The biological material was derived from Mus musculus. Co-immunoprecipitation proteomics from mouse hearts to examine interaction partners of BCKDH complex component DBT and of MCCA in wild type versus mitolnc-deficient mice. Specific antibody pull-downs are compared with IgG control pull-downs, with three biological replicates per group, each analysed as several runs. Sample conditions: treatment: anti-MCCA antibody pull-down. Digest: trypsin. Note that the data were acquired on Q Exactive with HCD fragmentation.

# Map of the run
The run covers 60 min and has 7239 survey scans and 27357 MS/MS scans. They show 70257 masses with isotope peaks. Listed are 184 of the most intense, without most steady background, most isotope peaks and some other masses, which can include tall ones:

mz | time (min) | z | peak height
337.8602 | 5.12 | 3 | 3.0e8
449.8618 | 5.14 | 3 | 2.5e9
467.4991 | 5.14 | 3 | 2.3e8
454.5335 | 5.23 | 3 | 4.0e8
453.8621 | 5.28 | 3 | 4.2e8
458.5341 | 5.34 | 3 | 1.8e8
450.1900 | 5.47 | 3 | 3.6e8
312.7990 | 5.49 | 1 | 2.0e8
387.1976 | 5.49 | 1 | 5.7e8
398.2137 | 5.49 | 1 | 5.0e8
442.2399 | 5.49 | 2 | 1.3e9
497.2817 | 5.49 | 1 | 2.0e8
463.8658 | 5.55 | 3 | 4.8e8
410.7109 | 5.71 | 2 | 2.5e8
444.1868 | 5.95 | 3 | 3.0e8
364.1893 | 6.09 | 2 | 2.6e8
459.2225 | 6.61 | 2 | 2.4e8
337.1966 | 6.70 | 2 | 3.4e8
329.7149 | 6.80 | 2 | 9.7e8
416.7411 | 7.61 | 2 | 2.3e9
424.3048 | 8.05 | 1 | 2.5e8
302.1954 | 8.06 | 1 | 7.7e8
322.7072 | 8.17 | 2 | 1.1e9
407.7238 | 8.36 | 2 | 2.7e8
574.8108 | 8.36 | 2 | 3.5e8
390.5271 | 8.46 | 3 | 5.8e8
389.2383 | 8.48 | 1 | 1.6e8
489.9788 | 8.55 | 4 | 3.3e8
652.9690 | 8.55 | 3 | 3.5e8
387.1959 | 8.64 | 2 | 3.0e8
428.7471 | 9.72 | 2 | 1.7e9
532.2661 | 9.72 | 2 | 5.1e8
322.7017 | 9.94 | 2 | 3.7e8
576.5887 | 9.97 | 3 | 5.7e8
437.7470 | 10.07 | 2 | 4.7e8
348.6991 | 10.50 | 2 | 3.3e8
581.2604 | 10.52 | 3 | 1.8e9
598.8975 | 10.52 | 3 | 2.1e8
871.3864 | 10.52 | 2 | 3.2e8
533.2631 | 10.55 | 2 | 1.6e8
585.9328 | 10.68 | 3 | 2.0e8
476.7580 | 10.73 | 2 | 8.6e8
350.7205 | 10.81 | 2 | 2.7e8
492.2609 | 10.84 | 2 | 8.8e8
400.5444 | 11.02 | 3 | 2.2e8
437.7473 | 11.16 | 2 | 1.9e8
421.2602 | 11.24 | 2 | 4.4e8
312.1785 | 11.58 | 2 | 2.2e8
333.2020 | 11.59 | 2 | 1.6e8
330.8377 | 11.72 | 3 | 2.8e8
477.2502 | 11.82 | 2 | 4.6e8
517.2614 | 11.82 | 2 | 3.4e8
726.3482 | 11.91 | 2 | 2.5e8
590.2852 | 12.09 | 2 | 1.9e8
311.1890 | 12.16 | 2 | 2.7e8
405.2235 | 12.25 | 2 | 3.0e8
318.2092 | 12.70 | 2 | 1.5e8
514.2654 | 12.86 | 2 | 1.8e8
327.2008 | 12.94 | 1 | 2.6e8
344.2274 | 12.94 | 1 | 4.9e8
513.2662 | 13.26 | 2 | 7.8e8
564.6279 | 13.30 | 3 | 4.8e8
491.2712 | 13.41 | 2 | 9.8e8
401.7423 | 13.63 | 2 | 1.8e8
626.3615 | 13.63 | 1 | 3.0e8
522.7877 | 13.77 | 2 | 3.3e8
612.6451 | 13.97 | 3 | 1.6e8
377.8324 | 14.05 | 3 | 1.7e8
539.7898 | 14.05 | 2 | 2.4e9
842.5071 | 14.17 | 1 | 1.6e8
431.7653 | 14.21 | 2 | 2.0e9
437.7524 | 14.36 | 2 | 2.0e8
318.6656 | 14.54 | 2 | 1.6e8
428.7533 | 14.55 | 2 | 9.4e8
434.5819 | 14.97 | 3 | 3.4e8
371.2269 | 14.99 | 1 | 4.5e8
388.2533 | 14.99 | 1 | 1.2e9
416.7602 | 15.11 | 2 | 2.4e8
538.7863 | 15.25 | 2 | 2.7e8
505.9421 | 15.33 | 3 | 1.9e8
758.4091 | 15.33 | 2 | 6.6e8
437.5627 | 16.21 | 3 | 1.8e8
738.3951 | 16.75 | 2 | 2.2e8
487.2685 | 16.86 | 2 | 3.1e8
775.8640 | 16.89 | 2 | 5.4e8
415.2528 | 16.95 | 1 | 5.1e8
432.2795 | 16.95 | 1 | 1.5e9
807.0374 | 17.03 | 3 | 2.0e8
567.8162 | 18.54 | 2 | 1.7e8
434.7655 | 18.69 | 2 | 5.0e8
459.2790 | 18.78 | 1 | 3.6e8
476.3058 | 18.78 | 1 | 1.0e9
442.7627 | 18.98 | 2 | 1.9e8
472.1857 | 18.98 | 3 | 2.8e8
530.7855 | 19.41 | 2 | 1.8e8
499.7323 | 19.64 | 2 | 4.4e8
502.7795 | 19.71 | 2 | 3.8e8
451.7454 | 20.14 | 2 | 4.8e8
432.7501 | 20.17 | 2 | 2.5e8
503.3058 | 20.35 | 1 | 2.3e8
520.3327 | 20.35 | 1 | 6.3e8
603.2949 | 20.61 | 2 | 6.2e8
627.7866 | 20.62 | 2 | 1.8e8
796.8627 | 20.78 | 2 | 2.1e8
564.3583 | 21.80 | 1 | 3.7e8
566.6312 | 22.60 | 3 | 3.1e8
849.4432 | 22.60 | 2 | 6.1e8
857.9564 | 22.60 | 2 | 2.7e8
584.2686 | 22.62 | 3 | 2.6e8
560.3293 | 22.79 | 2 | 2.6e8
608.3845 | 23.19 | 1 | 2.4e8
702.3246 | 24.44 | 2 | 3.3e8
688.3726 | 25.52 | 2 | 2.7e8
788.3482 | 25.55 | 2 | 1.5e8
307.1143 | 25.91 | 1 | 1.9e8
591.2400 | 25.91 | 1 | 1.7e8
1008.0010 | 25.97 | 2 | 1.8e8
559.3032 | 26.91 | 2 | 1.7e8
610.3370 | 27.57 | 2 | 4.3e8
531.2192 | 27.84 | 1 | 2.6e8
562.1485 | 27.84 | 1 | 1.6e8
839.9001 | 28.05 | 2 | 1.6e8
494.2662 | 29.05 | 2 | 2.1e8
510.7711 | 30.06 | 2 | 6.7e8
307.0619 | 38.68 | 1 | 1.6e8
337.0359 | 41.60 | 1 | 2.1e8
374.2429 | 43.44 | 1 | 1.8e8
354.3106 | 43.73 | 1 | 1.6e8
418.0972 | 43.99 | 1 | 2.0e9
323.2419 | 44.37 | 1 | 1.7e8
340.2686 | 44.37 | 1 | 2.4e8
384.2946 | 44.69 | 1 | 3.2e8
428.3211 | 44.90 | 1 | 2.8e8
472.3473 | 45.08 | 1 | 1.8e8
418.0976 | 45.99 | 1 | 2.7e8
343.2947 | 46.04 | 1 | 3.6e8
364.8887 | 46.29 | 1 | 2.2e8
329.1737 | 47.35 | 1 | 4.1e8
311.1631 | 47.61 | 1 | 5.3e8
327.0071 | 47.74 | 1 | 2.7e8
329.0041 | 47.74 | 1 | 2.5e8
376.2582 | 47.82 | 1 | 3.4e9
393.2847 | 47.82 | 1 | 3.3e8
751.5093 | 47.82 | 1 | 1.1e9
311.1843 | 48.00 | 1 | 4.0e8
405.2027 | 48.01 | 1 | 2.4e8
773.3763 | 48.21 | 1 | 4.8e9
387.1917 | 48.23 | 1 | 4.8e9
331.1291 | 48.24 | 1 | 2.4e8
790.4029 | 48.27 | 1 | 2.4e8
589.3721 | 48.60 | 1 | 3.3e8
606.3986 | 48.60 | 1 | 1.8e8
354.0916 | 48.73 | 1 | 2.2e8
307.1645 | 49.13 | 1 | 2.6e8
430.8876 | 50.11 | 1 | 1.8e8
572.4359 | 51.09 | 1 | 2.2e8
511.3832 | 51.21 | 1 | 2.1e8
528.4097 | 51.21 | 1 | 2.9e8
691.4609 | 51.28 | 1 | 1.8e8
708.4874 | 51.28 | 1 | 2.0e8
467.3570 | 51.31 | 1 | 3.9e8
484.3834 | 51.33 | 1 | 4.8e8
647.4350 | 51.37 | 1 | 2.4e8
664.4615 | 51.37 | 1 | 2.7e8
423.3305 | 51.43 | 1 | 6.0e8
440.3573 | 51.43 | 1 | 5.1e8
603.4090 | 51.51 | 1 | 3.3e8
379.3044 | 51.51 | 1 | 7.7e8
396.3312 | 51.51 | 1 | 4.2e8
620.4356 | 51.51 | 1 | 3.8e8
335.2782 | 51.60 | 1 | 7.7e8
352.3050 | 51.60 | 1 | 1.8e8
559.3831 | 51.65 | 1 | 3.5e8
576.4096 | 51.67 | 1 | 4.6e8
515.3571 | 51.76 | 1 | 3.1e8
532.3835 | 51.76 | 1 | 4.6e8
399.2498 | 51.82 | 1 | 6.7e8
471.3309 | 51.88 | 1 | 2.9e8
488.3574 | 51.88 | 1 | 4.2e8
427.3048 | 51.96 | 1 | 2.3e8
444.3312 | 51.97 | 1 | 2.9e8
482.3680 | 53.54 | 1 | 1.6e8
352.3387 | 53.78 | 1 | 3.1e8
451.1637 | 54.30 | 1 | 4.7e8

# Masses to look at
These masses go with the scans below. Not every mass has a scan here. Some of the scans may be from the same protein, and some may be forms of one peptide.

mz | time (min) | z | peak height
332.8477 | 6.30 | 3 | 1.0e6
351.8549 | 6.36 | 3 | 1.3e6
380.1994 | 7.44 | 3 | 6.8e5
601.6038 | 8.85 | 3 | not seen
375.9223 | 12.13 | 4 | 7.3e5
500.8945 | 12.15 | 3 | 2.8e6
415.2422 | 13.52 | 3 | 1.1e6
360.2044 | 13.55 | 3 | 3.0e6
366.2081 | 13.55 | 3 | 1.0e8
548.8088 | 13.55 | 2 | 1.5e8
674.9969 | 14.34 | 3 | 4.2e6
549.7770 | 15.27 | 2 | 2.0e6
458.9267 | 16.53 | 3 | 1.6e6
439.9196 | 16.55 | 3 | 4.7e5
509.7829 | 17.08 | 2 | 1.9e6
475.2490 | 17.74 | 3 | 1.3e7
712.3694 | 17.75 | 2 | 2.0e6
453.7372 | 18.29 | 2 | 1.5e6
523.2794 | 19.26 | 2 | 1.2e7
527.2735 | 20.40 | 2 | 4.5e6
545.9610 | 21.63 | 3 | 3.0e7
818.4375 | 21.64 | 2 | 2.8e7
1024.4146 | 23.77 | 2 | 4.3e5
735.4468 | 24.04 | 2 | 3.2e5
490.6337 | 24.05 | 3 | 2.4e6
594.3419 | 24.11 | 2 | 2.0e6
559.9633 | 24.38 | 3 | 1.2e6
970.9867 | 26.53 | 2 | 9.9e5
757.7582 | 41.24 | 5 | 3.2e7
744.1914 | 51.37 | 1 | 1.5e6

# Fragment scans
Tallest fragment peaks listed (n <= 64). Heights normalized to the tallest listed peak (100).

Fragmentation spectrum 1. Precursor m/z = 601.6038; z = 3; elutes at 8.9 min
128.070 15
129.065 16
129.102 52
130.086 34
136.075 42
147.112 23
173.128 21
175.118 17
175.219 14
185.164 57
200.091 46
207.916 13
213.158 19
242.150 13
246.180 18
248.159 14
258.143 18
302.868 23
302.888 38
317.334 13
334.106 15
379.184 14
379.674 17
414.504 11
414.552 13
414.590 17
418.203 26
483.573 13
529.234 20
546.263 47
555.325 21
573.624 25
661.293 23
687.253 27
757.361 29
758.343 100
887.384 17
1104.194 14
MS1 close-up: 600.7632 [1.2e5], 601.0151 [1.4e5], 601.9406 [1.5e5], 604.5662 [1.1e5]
Peptide call: LVAGEM(+15.99)GQNEPDQGGQ(+0.98)R, probability 85%; else none of these, probability 15%
Ion assignments:
- 175.12: y1
- 418.20: y4
- 546.26: y5
- 661.29: y6
- 758.34: y7
- 379.67: y7(2+)
- 887.38: y8
- 213.16: b2
- 529.23: y5-NH3
- 185.16: a2
- 334.11: internal GEM(+15.99)

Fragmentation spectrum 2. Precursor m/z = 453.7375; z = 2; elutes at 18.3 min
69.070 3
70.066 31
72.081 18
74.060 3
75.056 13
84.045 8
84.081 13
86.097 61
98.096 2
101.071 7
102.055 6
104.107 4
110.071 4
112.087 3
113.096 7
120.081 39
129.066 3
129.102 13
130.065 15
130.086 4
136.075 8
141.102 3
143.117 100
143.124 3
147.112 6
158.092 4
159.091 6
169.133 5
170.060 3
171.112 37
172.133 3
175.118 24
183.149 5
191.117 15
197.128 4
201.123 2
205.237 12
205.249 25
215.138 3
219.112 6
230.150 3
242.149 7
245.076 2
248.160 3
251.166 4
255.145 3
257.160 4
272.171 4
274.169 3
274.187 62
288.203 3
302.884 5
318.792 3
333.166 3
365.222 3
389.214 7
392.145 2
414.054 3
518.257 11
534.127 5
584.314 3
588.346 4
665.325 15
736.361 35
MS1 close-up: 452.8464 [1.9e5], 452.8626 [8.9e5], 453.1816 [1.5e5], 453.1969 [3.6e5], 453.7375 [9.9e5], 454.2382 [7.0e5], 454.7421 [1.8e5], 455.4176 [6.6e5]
Peptide call: GIAFEDVR, probability 99%
Ion assignments:
- 175.12: y1
- 274.19: y2
- 665.33: y5
- 333.17: y5(2+)
- 736.36: y6
- 171.11: b2
- 242.15: b3
- 389.21: b4
- 518.26: b5
- 158.09: y1-NH3
- 257.16: y2-NH3
- 143.12: a2
- 191.12: internal AF-CO
- 219.11: internal AF
- 245.08: internal ED
- 392.15: internal FED
- 72.08: V immonium
- 84.05: E-H2O immonium
- 86.10: L/I immonium
- 102.06: E immonium
- 112.09: R-NH3 immonium
- 120.08: F immonium

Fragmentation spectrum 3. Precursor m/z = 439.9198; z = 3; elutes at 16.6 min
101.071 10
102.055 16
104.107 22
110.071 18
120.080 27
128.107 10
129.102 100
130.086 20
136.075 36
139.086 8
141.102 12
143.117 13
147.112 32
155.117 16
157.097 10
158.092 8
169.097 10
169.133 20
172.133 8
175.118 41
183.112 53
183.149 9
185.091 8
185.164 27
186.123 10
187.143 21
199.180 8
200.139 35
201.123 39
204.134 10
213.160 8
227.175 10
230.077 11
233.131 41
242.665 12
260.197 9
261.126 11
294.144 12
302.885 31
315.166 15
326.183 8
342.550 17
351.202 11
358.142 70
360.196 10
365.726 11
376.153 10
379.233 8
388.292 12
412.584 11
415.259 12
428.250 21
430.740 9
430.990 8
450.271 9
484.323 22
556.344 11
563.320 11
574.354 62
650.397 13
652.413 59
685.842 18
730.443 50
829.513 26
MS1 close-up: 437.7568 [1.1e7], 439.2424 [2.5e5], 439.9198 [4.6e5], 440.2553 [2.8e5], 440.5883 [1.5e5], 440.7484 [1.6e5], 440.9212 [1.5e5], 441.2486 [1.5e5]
Peptide call: EVM(+15.99)IVGVGEKIK, probability 99%
Ion assignments:
- 147.11: y1
- 260.20: y2
- 388.29: y3
- 574.35: y5
- 730.44: y7
- 365.73: y7(2+)
- 829.51: y8
- 415.26: y8(2+)
- 376.15: b3
- 129.10: y1-H2O
- 130.09: y1-NH3
- 556.34: y5-H2O
- 358.14: b3-H2O
- 102.06: a1
- 201.12: a2
- 315.17: internal GEK
- 360.20: internal VM(+15.99)I
- 428.25: internal GEKI

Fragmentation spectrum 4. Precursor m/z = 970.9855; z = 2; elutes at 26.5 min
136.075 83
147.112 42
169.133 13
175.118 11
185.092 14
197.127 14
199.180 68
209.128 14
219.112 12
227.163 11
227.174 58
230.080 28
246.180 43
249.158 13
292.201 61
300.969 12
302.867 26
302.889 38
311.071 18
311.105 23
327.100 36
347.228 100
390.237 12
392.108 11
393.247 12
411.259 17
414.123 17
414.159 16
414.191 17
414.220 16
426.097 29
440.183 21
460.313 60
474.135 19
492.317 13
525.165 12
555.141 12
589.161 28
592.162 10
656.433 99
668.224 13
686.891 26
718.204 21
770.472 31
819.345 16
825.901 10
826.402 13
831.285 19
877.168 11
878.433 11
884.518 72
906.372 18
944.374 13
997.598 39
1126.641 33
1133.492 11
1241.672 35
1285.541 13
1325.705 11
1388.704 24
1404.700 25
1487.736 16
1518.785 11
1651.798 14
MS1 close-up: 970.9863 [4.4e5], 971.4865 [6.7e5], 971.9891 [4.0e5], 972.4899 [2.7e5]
Peptide call: ILYM(+15.99)M(+31.99)DEINNPVLTVK, probability 90%
Ion assignments:
- 147.11: y1
- 246.18: y2
- 347.23: y3
- 460.31: y4
- 656.43: y6
- 770.47: y7
- 884.52: y8
- 997.60: y9
- 1126.64: y10
- 1241.67: y11
- 1404.70: y12
- 227.17: b2
- 390.24: b3
- 944.37: b7
- 1285.54: b10
- 1487.74: y13-CH4SO
- 199.18: a2
- 169.13: internal PV-CO
- 197.13: internal PV
- 311.07: internal M(+15.99)M(+31.99)
- 311.11: internal YM(+15.99)
- 411.26: internal PVLT
- 426.10: internal M(+15.99)M(+31.99)D
- 474.14: internal YM(+15.99)M(+31.99)
- 555.14: internal M(+15.99)M(+31.99)DE
- 589.16: internal YM(+15.99)M(+31.99)D
- 136.08: Y immonium

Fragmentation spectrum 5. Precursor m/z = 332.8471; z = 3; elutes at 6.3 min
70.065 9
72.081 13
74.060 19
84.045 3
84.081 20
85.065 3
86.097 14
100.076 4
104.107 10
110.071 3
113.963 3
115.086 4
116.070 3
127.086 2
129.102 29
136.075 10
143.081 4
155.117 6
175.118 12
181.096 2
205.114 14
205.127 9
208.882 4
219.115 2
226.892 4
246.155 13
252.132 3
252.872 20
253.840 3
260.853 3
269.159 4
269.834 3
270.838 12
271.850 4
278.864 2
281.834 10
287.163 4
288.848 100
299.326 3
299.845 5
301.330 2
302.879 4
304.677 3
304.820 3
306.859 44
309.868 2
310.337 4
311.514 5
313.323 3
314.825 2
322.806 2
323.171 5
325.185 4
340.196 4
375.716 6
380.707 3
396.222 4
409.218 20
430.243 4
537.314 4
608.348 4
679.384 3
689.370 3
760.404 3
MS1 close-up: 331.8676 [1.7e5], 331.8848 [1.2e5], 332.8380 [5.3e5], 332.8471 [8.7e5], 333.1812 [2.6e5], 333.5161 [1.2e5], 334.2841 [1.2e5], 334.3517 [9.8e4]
Peptide call: M(+15.99)VAAAKYAR, probability 99%
Ion assignments:
- 175.12: y1
- 246.16: y2
- 409.22: y3
- 205.11: y3(2+)
- 537.31: y4
- 269.16: y4(2+)
- 608.35: y5
- 304.68: y5(2+)
- 679.38: y6
- 340.20: y6(2+)
- 375.72: y7(2+)
- 325.19: b4-CH4SO
- 396.22: b5-CH4SO
- 219.12: a2
- 311.51: precursor-CH4SO(3+)
- 72.08: V immonium
- 84.08: K-NH3 immonium
- 136.08: Y immonium

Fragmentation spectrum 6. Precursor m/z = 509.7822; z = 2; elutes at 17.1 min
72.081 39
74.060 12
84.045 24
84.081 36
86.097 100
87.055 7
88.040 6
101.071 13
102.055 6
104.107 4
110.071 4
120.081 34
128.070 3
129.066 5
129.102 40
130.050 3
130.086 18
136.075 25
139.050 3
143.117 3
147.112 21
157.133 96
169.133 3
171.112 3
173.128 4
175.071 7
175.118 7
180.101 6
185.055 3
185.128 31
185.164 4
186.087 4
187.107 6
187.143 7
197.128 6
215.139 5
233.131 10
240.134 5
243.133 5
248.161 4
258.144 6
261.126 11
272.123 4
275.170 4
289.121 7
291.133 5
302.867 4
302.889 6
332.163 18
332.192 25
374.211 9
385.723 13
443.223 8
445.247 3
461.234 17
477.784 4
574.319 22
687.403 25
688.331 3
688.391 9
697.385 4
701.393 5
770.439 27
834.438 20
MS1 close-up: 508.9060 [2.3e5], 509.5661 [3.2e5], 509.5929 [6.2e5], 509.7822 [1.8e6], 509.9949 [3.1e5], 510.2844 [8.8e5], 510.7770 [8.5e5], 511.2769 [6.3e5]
Peptide call: AIM(+15.99)LLEGQK, probability 99%
Ion assignments:
- 147.11: y1
- 275.17: y2
- 332.19: y3
- 461.23: y4
- 574.32: y5
- 687.40: y6
- 834.44: y7
- 185.13: b2
- 332.16: b3
- 445.25: b4
- 129.10: y1-H2O
- 130.09: y1-NH3
- 258.14: y2-NH3
- 443.22: y4-H2O
- 770.44: y7-CH4SO
- 157.13: a2
- 477.78: precursor-CH4SO(2+)
- 186.09: internal GQ
- 215.14: internal LE-CO
- 233.13: internal IM(+15.99)-CO
- 243.13: internal LE
- 261.13: internal IM(+15.99)
- 374.21: internal IM(+15.99)L
- 84.05: E-H2O immonium
- 84.08: K-NH3 immonium
- 86.10: L/I immonium
- 101.07: Q immonium
- 102.06: E immonium

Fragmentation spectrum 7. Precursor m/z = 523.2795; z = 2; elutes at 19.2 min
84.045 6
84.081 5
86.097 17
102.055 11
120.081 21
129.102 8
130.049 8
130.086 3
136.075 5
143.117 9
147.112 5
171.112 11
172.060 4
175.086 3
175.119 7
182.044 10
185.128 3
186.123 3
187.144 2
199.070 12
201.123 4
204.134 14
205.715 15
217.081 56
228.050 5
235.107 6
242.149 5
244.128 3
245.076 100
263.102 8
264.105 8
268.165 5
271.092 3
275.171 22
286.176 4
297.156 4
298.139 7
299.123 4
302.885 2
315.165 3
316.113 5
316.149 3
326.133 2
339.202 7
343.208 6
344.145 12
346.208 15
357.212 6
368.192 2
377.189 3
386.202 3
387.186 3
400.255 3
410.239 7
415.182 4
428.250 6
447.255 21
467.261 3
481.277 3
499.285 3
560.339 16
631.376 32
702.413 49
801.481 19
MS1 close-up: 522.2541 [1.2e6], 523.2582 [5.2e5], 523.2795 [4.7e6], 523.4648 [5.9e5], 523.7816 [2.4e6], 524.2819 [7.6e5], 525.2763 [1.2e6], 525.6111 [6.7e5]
Peptide call: N(+0.98)EVAALTAAGK, probability 95%
Ion assignments:
- 147.11: y1
- 204.13: y2
- 275.17: y3
- 346.21: y4
- 447.26: y5
- 560.34: y6
- 631.38: y7
- 702.41: y8
- 801.48: y9
- 245.08: b2
- 344.15: b3
- 415.18: b4
- 129.10: y1-H2O
- 130.09: y1-NH3
- 186.12: y2-H2O
- 228.05: b2-NH3
- 326.13: b3-H2O
- 217.08: a2
- 316.15: a3
- 387.19: a4
- 143.12: internal VA-CO
- 171.11: internal VA
- 185.13: internal AL
- 242.15: internal VAA
- 244.13: internal TAA
- 268.17: internal ALT-H2O
- 286.18: internal ALT
- 357.21: internal AALT
- 84.05: E-H2O immonium
- 84.08: K-NH3 immonium
- 86.10: L/I immonium
- 102.06: E immonium

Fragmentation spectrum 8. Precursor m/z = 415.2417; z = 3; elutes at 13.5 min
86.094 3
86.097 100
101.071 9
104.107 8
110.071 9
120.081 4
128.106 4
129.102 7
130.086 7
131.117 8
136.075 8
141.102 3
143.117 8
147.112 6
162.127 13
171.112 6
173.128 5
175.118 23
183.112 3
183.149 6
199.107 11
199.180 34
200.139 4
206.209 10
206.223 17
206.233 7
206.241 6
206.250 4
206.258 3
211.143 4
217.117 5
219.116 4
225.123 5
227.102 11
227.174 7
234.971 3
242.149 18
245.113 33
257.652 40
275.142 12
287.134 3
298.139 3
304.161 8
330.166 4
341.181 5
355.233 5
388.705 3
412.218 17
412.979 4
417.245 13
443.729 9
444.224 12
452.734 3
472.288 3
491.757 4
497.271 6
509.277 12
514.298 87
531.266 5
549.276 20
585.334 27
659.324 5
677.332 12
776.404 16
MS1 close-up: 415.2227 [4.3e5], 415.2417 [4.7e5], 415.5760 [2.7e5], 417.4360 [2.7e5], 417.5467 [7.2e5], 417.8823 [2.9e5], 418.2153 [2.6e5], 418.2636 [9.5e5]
Peptide call: LIIAREHIEK + a sodium ion in place of a proton (+21.982 Da) (site open), probability 90%
Ion assignments:
- 147.11: y1
- 298.14: y2
- 677.33: y5
- 452.73: y7(2+)
- 509.28: y8(2+)
- 227.17: b2
- 417.25: b7(2+)
- 129.10: y1-H2O
- 130.09: y1-NH3
- 659.32: y5-H2O
- 330.17: y5-H2O(2+)
- 443.73: y7-H2O(2+)
- 444.22: y7-NH3(2+)
- 199.18: a2
- 86.10: L/I immonium
- 110.07: H immonium

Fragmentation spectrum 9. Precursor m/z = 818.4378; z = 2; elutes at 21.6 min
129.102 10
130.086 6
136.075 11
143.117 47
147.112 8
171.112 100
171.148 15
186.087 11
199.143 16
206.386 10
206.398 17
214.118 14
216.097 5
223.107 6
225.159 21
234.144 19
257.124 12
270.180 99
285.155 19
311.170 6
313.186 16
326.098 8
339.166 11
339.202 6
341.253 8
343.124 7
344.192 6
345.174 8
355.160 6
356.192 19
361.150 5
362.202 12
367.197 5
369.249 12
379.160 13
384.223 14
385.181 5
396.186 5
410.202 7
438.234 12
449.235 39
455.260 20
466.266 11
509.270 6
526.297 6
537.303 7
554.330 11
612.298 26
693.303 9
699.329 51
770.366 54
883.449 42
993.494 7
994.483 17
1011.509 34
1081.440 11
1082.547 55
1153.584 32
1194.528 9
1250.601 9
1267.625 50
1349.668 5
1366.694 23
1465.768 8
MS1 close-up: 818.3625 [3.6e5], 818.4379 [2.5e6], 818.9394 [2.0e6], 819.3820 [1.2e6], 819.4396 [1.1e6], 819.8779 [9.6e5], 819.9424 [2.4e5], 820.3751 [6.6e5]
Peptide call: AVVVNAAQLASYSQSK, probability 99%
Ion assignments:
- 147.11: y1
- 234.14: y2
- 362.20: y3
- 449.24: y4
- 612.30: y5
- 699.33: y6
- 770.37: y7
- 883.45: y8
- 1011.51: y9
- 1082.55: y10
- 1153.58: y11
- 1267.63: y12
- 1366.69: y13
- 1465.77: y14
- 171.11: b2
- 270.18: b3
- 369.25: b4
- 554.33: b6
- 129.10: y1-H2O
- 130.09: y1-NH3
- 344.19: y3-H2O
- 345.17: y3-NH3
- 993.49: y9-H2O
- 994.48: y9-NH3
- 1250.60: y12-NH3
- 1349.67: y13-NH3
- 466.27: b5-NH3
- 537.30: b6-NH3
- 143.12: a2
- 341.25: a4
- 171.15: internal VV-CO
- 186.09: internal NA
- 199.14: internal VV
- 214.12: internal VN
- 216.10: internal SQ
- 257.12: internal NAA
- 285.16: internal VNA
- 313.19: internal VVN
- 356.19: internal VNAA
- 361.15: internal YSQ-H2O
- 379.16: internal YSQ
- 384.22: internal VVNA
- 385.18: internal NAAQ
- 136.08: Y immonium

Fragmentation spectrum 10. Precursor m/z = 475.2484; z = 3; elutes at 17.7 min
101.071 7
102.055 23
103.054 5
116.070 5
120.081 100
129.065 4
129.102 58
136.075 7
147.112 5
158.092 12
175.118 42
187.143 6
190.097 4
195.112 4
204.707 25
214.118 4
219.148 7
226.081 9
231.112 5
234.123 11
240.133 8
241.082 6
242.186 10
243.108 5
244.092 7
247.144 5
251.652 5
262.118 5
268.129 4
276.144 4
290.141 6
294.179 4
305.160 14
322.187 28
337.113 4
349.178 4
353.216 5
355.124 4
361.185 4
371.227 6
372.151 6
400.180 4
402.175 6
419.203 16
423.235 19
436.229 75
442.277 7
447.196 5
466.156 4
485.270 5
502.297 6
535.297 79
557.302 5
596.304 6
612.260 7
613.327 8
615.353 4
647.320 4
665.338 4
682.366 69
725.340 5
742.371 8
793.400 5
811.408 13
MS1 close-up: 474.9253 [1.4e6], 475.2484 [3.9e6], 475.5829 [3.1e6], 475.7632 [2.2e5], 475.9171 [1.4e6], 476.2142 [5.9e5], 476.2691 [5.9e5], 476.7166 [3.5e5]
Peptide call: LKENQEFVNFR, probability 98%
Ion assignments:
- 175.12: y1
- 322.19: y2
- 436.23: y3
- 535.30: y4
- 682.37: y5
- 811.41: y6
- 242.19: b2
- 371.23: b3
- 485.27: b4
- 613.33: b5
- 742.37: b6
- 158.09: y1-NH3
- 305.16: y2-NH3
- 419.20: y3-NH3
- 665.34: y5-NH3
- 793.40: y6-H2O
- 353.22: b3-H2O
- 596.30: b5-NH3
- 725.34: b6-NH3
- 214.12: internal VN
- 219.15: internal FV-CO
- 226.08: internal EN-H2O
- 234.12: internal NF-CO
- 243.11: internal NQ
- 244.09: internal EN
- 247.14: internal FV
- 262.12: internal NF
- 361.19: internal FVN
- 372.15: internal ENQ
- 101.07: Q immonium
- 102.06: E immonium
- 120.08: F immonium

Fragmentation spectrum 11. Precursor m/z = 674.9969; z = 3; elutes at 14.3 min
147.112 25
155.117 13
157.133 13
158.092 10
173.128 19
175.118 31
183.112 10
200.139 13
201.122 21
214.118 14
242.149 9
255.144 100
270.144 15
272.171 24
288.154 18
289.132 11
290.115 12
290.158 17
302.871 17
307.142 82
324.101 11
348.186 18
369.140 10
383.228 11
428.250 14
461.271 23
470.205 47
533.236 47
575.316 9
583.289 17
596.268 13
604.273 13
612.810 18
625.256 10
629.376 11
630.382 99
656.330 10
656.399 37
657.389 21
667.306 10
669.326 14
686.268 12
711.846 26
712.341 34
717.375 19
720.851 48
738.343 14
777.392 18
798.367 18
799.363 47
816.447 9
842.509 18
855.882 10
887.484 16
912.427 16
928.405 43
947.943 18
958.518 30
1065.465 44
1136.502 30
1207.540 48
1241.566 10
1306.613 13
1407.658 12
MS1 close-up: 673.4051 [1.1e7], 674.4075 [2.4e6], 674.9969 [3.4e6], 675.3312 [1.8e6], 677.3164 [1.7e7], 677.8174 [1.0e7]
Peptide call: KALDSTTVAAHESEIYC(+57.02)K, probability 99%
Ion assignments:
- 147.11: y1
- 307.14: y2
- 470.21: y3
- 583.29: y4
- 799.36: y6
- 928.41: y7
- 1065.47: y8
- 533.24: y8(2+)
- 1136.50: y9
- 1207.54: y10
- 604.27: y10(2+)
- 1306.61: y11
- 1407.66: y12
- 798.37: y14(2+)
- 855.88: y15(2+)
- 912.43: y16(2+)
- 947.94: y17(2+)
- 200.14: b2
- 428.25: b4
- 717.38: b7
- 816.45: b8
- 887.48: b9
- 958.52: b10
- 612.81: b12(2+)
- 656.33: b13(2+)
- 720.85: b14(2+)
- 777.39: b15(2+)
- 289.13: y2-H2O
- 290.12: y2-NH3
- 183.11: b2-NH3
- 711.85: b14-H2O(2+)
- 669.33: precursor-NH3(3+)
- 173.13: internal TV-CO
- 201.12: internal TV
- 242.15: internal VAA
- 324.10: internal YC(+57.02)

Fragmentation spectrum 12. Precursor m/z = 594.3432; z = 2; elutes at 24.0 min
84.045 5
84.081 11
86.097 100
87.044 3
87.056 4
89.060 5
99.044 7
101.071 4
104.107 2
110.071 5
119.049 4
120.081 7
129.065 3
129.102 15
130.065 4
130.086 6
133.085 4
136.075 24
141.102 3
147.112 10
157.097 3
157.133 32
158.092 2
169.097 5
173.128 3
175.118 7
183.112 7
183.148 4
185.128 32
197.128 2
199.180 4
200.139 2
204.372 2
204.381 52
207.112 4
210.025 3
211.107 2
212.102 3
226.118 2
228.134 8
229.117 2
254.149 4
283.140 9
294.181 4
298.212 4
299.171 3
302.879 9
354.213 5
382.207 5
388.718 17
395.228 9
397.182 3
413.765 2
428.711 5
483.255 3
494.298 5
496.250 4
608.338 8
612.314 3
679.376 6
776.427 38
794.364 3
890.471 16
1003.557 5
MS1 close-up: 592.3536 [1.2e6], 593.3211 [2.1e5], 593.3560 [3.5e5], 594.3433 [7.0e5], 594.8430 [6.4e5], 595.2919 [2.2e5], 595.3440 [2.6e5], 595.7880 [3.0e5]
Peptide call: ALINPANVTFK, probability 99%
Ion assignments:
- 147.11: y1
- 294.18: y2
- 395.23: y3
- 494.30: y4
- 608.34: y5
- 679.38: y6
- 776.43: y7
- 388.72: y7(2+)
- 890.47: y8
- 1003.56: y9
- 185.13: b2
- 298.21: b3
- 129.10: y1-H2O
- 130.09: y1-NH3
- 157.13: a2
- 141.10: internal PA-CO
- 169.10: internal PA
- 200.14: internal IN-CO
- 212.10: internal NP
- 228.13: internal IN
- 283.14: internal NPA
- 382.21: internal PANV
- 397.18: internal NPAN
- 483.26: internal PANVT
- 84.08: K-NH3 immonium
- 86.10: L/I immonium
- 87.06: N immonium
- 120.08: F immonium

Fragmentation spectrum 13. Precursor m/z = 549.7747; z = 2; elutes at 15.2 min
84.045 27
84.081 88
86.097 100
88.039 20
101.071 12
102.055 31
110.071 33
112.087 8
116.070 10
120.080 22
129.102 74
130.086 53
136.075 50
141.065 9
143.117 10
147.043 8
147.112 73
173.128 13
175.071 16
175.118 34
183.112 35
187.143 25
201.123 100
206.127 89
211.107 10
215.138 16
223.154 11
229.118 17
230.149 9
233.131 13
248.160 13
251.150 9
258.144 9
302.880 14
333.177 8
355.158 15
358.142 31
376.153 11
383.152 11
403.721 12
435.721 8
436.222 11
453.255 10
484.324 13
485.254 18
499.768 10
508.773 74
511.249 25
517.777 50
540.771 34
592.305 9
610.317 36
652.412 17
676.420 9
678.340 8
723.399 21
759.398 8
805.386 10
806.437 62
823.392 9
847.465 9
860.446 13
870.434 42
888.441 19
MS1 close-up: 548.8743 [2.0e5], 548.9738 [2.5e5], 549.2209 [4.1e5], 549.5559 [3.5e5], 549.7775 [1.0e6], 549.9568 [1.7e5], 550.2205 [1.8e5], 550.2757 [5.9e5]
Compared with scan 3, the neutral mass is about 219.20 Da lighter. The peaks in common include that scan's b3 and y1. Moved by the same mass: that scan's y5 to 355.16 (y3 here), y7 to 511.25 (y5 here), y8 to 610.32 (y6 here).
Peptide call: EVM(+15.99)IVGVGEK + a sodium ion in place of a proton (+21.982 Da) (site open), probability 90%
Ion assignments:
- 147.11: y1
- 355.16: y3
- 511.25: y5
- 610.32: y6
- 723.40: y7
- 870.43: y8
- 435.72: y8(2+)
- 485.25: y9(2+)
- 229.12: b2
- 376.15: b3
- 129.10: y1-H2O
- 130.09: y1-NH3
- 592.31: y6-H2O
- 806.44: y8-CH4SO
- 403.72: y8-CH4SO(2+)
- 453.26: y9-CH4SO(2+)
- 211.11: b2-H2O
- 358.14: b3-H2O
- 888.44: b9-CH4SO
- 102.06: a1
- 201.12: a2
- 517.78: precursor-CH4SO(2+)
- 540.77: precursor-H2O(2+)
- 84.05: E-H2O immonium
- 84.08: K-NH3 immonium
- 86.10: L/I immonium

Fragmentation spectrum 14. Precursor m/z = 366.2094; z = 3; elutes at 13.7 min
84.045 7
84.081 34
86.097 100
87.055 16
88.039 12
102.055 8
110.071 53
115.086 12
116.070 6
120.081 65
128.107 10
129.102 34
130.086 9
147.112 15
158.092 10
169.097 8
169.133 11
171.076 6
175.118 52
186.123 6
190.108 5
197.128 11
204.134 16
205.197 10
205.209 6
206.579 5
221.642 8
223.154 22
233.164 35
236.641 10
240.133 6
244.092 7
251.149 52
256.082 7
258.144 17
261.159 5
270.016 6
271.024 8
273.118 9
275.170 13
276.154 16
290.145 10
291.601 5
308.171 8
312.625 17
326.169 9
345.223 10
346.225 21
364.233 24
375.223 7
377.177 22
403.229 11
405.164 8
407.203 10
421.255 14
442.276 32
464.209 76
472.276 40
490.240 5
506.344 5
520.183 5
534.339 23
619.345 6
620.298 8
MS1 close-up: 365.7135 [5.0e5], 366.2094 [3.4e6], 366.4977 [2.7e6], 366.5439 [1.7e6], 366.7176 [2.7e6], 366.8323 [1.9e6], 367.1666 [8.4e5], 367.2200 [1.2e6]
Peptide call: HLIIGVSSDR, probability 99%
Ion assignments:
- 175.12: y1
- 290.15: y2
- 377.18: y3
- 464.21: y4
- 620.30: y6
- 251.15: b2
- 364.23: b3
- 534.34: b5
- 158.09: y1-NH3
- 273.12: y2-NH3
- 346.23: b3-H2O
- 223.15: a2
- 506.34: a5
- 86.10: L/I immonium
- 88.04: D immonium
- 110.07: H immonium

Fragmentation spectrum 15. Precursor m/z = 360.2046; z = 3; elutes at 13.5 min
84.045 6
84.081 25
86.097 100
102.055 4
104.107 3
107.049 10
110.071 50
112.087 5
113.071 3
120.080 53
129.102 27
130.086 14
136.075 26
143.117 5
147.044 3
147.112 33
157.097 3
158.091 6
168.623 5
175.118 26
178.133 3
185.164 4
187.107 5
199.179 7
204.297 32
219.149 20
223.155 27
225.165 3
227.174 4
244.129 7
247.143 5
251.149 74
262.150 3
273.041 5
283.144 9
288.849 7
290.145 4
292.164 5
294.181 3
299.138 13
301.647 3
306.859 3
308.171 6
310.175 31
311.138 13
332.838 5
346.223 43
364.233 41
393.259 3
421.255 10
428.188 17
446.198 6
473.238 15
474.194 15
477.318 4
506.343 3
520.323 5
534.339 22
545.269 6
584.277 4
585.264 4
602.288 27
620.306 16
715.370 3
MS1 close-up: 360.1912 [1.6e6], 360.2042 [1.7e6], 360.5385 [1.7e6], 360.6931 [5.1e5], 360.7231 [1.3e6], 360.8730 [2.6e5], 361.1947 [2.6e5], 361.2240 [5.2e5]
Peptide call: HLIIGVS(-18.01)SDR, probability 40%; else HLIIGVSS(-18.01)DR, probability 40%; else none of these, probability 20%
The doubt is over which residue is modified.
Ion assignments under the best match:
- 175.12: y1
- 290.15: y2
- 446.20: y4
- 545.27: y5
- 602.29: y6
- 301.65: y6(2+)
- 715.37: y7
- 251.15: b2
- 364.23: b3
- 477.32: b4
- 534.34: b5
- 158.09: y1-NH3
- 428.19: y4-H2O
- 584.28: y6-H2O
- 585.26: y6-NH3
- 346.22: b3-H2O
- 223.16: a2
- 506.34: a5
- 129.10: internal GV-CO
- 157.10: internal GV
- 199.18: internal LI-CO
- 227.17: internal LI
- 86.10: L/I immonium
- 110.07: H immonium
- 112.09: R-NH3 immonium

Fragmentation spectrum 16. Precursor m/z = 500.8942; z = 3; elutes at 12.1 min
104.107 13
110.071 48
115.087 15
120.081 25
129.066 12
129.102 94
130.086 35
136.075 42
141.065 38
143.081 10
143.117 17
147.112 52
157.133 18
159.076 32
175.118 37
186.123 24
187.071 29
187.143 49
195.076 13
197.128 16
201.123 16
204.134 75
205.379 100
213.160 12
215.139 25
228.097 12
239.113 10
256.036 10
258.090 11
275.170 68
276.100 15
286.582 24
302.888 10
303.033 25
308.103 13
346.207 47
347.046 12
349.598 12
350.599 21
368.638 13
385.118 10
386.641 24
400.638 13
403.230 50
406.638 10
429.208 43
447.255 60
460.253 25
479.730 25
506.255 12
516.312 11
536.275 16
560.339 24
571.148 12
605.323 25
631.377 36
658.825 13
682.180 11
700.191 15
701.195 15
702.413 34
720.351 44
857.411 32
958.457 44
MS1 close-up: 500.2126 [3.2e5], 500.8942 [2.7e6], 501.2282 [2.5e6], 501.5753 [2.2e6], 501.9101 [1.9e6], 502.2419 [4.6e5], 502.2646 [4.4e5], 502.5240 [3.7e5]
Compared with scan 7, this peptide measures about 455.12 Da heavier. Recurring here: scan 7's y1, y2, y3, y4, y5, y6, y7 and y8. Shifted by that mass: scan 7's b2 to 700.19 (b5 here).
Peptide call: QM(+15.99)KNEVAALTAAGK plus an iron(III) ion in place of three protons (+52.911 Da), site not determined, probability 90%
Ion assignments:
- 147.11: y1
- 204.13: y2
- 275.17: y3
- 346.21: y4
- 447.26: y5
- 560.34: y6
- 631.38: y7
- 702.41: y8
- 276.10: b2
- 700.19: b5
- 350.60: b5(2+)
- 129.10: y1-H2O
- 130.09: y1-NH3
- 186.12: y2-H2O
- 258.09: b2-H2O
- 682.18: b5-H2O

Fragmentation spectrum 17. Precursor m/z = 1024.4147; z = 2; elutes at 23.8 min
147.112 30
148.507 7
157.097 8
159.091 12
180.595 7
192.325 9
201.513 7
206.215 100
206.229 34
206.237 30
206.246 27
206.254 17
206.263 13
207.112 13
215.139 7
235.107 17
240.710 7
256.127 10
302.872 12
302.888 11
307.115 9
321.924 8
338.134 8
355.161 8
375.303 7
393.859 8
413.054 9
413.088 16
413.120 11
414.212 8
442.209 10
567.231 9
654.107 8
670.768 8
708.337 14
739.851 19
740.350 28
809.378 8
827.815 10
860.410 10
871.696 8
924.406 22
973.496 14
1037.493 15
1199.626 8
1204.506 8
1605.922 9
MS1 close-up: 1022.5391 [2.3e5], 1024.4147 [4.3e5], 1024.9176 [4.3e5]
Peptide call: no confident match

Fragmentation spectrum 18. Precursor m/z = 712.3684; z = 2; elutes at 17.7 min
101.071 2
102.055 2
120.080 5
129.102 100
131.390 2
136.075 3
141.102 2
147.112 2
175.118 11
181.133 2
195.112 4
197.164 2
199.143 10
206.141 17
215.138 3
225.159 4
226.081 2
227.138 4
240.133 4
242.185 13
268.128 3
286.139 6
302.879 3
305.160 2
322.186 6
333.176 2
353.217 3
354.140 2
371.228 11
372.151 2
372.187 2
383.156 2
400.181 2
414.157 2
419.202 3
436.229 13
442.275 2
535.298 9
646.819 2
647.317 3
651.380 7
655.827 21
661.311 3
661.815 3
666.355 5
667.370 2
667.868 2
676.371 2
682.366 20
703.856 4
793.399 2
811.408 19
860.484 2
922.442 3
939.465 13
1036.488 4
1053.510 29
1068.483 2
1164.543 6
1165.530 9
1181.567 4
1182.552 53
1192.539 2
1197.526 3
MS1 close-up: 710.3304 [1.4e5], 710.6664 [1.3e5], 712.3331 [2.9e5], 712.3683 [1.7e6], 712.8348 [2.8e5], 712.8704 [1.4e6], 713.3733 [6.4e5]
The same neutral mass as scan 10, at another charge and at about the same time. Recurring here: that scan's b2, b3, y1, y2, y3, y4, y5 and y6.
Peptide call: LKENQEFVNFR, probability 99%
Ion assignments:
- 175.12: y1
- 322.19: y2
- 436.23: y3
- 535.30: y4
- 682.37: y5
- 811.41: y6
- 939.47: y7
- 1053.51: y8
- 1182.55: y9
- 655.83: y10(2+)
- 242.19: b2
- 371.23: b3
- 305.16: y2-NH3
- 419.20: y3-NH3
- 333.18: y5-NH3(2+)
- 793.40: y6-H2O
- 922.44: y7-NH3
- 1036.49: y8-NH3
- 1164.54: y9-H2O
- 1165.53: y9-NH3
- 646.82: y10-H2O(2+)
- 647.32: y10-NH3(2+)
- 225.16: b2-NH3
- 353.22: b3-H2O
- 703.86: precursor-NH3(2+)
- 354.14: internal ENQ-H2O
- 372.15: internal ENQ
- 372.19: internal KEN
- 101.07: Q immonium
- 102.06: E immonium
- 120.08: F immonium

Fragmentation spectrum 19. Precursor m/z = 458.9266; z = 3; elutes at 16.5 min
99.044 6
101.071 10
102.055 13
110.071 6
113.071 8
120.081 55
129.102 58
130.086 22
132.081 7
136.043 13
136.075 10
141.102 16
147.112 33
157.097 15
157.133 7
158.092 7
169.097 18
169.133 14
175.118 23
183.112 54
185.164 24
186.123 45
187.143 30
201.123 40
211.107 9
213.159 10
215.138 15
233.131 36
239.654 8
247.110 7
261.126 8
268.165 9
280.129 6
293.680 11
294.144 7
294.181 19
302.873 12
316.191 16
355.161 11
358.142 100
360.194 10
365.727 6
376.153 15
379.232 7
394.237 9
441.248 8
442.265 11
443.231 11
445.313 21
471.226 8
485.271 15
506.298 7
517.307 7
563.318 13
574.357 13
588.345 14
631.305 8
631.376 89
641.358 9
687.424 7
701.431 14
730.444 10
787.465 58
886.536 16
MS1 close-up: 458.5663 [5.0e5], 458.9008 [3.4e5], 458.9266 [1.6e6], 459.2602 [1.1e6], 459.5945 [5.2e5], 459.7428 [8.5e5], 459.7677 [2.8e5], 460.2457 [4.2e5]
Compared with scan 3, this peptide measures about 57.02 Da heavier. The peaks in common include scan 3's b3 and y1. Shifted by that mass, divided by the ion's charge: scan 3's y3 to 445.31, y5 to 631.38, y7 to 787.47, y7(2+) to 394.24, y8 to 886.54.
Peptide call: EVM(+15.99)IVGVGEK(+57.02)IK, probability 75%; else none of these, probability 25%
Ion assignments:
- 147.11: y1
- 445.31: y3
- 574.36: y4
- 631.38: y5
- 316.19: y5(2+)
- 730.44: y6
- 365.73: y6(2+)
- 787.47: y7
- 394.24: y7(2+)
- 886.54: y8
- 376.15: b3
- 129.10: y1-H2O
- 130.09: y1-NH3
- 211.11: b2-H2O
- 358.14: b3-H2O
- 471.23: b4-H2O
- 102.06: a1
- 201.12: a2
- 360.19: internal VM(+15.99)I
- 485.27: internal GEK(+57.02)I

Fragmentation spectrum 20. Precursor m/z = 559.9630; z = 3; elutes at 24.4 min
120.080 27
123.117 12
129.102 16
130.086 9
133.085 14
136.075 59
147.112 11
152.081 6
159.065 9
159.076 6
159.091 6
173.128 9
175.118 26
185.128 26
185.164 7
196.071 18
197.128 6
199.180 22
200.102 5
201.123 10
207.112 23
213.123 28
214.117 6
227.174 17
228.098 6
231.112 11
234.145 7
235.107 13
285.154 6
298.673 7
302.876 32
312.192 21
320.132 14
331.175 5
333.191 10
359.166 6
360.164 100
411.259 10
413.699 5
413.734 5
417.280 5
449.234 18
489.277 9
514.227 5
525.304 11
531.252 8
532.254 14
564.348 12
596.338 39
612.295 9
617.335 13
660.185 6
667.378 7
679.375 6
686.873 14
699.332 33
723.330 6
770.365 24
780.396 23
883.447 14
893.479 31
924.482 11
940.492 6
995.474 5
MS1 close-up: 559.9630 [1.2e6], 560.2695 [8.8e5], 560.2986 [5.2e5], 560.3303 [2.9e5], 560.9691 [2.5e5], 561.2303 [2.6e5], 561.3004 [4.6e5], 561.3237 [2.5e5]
Relative to scan 9, this peptide measures about 42.01 Da heavier. The peaks in common include that scan's y1, y2, y4, y5, y6, y7 and y8. Shifted by that mass: that scan's b2 to 213.12, b3 to 312.19, b4 to 411.26, b6 to 596.34.
Peptide call: (+42.01)-AVVVNAAQLASYSQSK, probability 90%
Ion assignments:
- 147.11: y1
- 234.15: y2
- 449.23: y4
- 612.30: y5
- 699.33: y6
- 770.37: y7
- 883.45: y8
- 213.12: b2
- 312.19: b3
- 411.26: b4
- 525.30: b5
- 596.34: b6
- 667.38: b7
- 129.10: y1-H2O
- 130.09: y1-NH3
- 185.13: a2
- 285.15: internal VNA
- 136.08: Y immonium

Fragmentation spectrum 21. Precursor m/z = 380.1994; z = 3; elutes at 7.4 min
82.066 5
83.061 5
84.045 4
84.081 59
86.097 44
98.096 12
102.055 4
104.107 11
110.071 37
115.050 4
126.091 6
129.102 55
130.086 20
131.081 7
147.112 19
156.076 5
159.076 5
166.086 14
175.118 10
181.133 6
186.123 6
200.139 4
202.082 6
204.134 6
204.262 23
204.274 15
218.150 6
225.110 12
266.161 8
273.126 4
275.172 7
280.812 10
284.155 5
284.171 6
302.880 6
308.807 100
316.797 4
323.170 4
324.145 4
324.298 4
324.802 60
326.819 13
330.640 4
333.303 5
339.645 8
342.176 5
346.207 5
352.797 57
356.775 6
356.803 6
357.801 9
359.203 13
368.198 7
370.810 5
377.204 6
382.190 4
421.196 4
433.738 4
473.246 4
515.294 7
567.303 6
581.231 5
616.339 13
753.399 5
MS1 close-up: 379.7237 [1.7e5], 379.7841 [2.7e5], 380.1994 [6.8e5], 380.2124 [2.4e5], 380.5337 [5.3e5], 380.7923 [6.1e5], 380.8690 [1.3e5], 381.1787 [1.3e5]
Peptide call: (+26.02)-VM(+15.99)GGGKPWHK, probability 40%; else none of these, probability 60%
Ion assignments:
- 147.11: y1
- 284.17: y2
- 567.30: y4
- 284.16: y4(2+)
- 433.74: y8(2+)
- 126.09: b1
- 273.13: b2
- 129.10: y1-H2O
- 130.09: y1-NH3
- 266.16: y2-H2O
- 368.20: y6-NH3(2+)
- 323.17: b4-CH4SO
- 98.10: a1
- 84.08: K-NH3 immonium
- 110.07: H immonium

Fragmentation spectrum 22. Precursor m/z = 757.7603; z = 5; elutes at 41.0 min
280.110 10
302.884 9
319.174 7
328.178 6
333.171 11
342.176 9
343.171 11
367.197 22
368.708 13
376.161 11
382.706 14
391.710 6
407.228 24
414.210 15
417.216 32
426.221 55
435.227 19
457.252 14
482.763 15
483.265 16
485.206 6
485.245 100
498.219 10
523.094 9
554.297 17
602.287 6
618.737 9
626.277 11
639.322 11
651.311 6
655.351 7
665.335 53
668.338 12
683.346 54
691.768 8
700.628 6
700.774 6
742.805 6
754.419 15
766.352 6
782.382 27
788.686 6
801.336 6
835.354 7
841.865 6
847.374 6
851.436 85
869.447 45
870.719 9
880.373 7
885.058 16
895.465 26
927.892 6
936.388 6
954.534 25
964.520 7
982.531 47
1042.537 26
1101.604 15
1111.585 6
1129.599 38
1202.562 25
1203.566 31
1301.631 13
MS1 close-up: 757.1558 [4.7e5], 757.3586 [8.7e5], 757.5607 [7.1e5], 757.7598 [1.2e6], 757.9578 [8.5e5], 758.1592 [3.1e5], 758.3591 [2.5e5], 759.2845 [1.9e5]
Peptide call: no reliable match

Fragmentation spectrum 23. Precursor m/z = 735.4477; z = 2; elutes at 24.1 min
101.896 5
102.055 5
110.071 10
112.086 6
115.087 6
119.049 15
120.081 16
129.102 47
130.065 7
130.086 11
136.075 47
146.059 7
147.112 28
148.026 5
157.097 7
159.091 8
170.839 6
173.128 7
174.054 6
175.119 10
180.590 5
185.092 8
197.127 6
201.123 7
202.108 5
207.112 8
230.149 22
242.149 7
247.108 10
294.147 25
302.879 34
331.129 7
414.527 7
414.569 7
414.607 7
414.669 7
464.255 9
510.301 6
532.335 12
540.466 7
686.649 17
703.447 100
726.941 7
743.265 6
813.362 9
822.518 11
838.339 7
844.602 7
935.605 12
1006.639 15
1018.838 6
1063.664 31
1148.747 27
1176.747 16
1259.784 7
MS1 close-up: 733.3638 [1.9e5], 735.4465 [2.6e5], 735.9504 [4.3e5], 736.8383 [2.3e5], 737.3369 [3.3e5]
Peptide call: LQLRPTLIAGIM(+15.99)K, probability 99%
Ion assignments:
- 147.11: y1
- 294.15: y2
- 464.26: y4
- 242.15: b2
- 822.52: b7
- 935.61: b8
- 1006.64: b9
- 1063.66: b10
- 532.34: b10(2+)
- 1176.75: b11
- 129.10: y1-H2O
- 130.09: y1-NH3
- 230.15: y2-CH4SO
- 1259.78: b12-CH4SO
- 1148.75: a11
- 703.45: precursor-CH4SO(2+)
- 726.94: precursor-NH3(2+)
- 112.09: R-NH3 immonium

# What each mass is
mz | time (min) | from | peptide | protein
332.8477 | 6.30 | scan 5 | M(+15.99)VAAAKYAR | Atp5f1c
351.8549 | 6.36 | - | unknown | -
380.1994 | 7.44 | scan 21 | (+26.02)-VM(+15.99)GGGKPWHK (only a guess) | Csrp3, if the peptide is right
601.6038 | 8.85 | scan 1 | LVAGEM(+15.99)GQNEPDQGGQ(+0.98)R | Hsd17b10
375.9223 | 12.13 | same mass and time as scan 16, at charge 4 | QM(+15.99)KNEVAALTAAGK plus an iron(III) ion in place of three protons (+52.911 Da), site not determined | Atp5f1c
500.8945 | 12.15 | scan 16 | QM(+15.99)KNEVAALTAAGK with an iron(III) ion in place of three protons (+52.911 Da) (unlocalised) | Atp5f1c
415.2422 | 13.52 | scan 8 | LIIAREHIEK plus a sodium ion in place of a proton (+21.982 Da), site not determined | Acadm
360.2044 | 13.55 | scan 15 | HLIIGVS(-18.01)SDR (site uncertain) | Atp5f1c
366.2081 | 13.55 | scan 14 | HLIIGVSSDR | Atp5f1c
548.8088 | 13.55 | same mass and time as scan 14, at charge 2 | HLIIGVSSDR | Atp5f1c
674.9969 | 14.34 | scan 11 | KALDSTTVAAHESEIYC(+57.02)K | Csrp3
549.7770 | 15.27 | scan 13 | EVM(+15.99)IVGVGEK plus a sodium ion in place of a proton (+21.982 Da), site not determined | Atp5f1c
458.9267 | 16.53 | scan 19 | EVM(+15.99)IVGVGEK(+57.02)IK (uncertain) | Atp5f1c, if the peptide is right
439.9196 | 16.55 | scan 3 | EVM(+15.99)IVGVGEKIK | Atp5f1c
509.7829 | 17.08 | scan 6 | AIM(+15.99)LLEGQK | Sdr39u1
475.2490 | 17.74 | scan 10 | LKENQEFVNFR | Nipsnap2
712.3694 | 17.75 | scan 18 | LKENQEFVNFR | Nipsnap2
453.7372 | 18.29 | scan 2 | GIAFEDVR | Acadm
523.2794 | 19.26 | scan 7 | N(+0.98)EVAALTAAGK | Atp5f1c
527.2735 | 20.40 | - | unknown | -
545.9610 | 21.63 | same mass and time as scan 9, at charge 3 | AVVVNAAQLASYSQSK | Slc25a11
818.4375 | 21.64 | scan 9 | AVVVNAAQLASYSQSK | Slc25a11
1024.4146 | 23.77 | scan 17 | unknown | -
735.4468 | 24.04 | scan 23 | LQLRPTLIAGIM(+15.99)K | Gstk1
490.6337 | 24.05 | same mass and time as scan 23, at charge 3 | LQLRPTLIAGIM(+15.99)K | Gstk1
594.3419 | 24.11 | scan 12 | ALINPANVTFK | Lypla1
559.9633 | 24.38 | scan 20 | (+42.01)-AVVVNAAQLASYSQSK | Slc25a11
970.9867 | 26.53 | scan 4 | ILYM(+15.99)M(+31.99)DEINNPVLTVK | Mtco2
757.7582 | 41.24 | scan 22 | unknown | -
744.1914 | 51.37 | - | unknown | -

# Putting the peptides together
- Scans 2 and 8: 2 peptides of Medium-chain specific acyl-CoA dehydrogenase, mitochondrial (Acadm, P45952). These scans cover residues 249-256 and 409-418 of its 421 residues.
- Scans 3, 5, 7, 13, 14, 15 and 16: 6 peptides of ATP synthase F(1) complex subunit gamma, mitochondrial (Atp5f1c, Q91VR2). These scans cover residues 50-58, 91-100 and 113-138 of its 298 residues. Scan 19 may belong here too.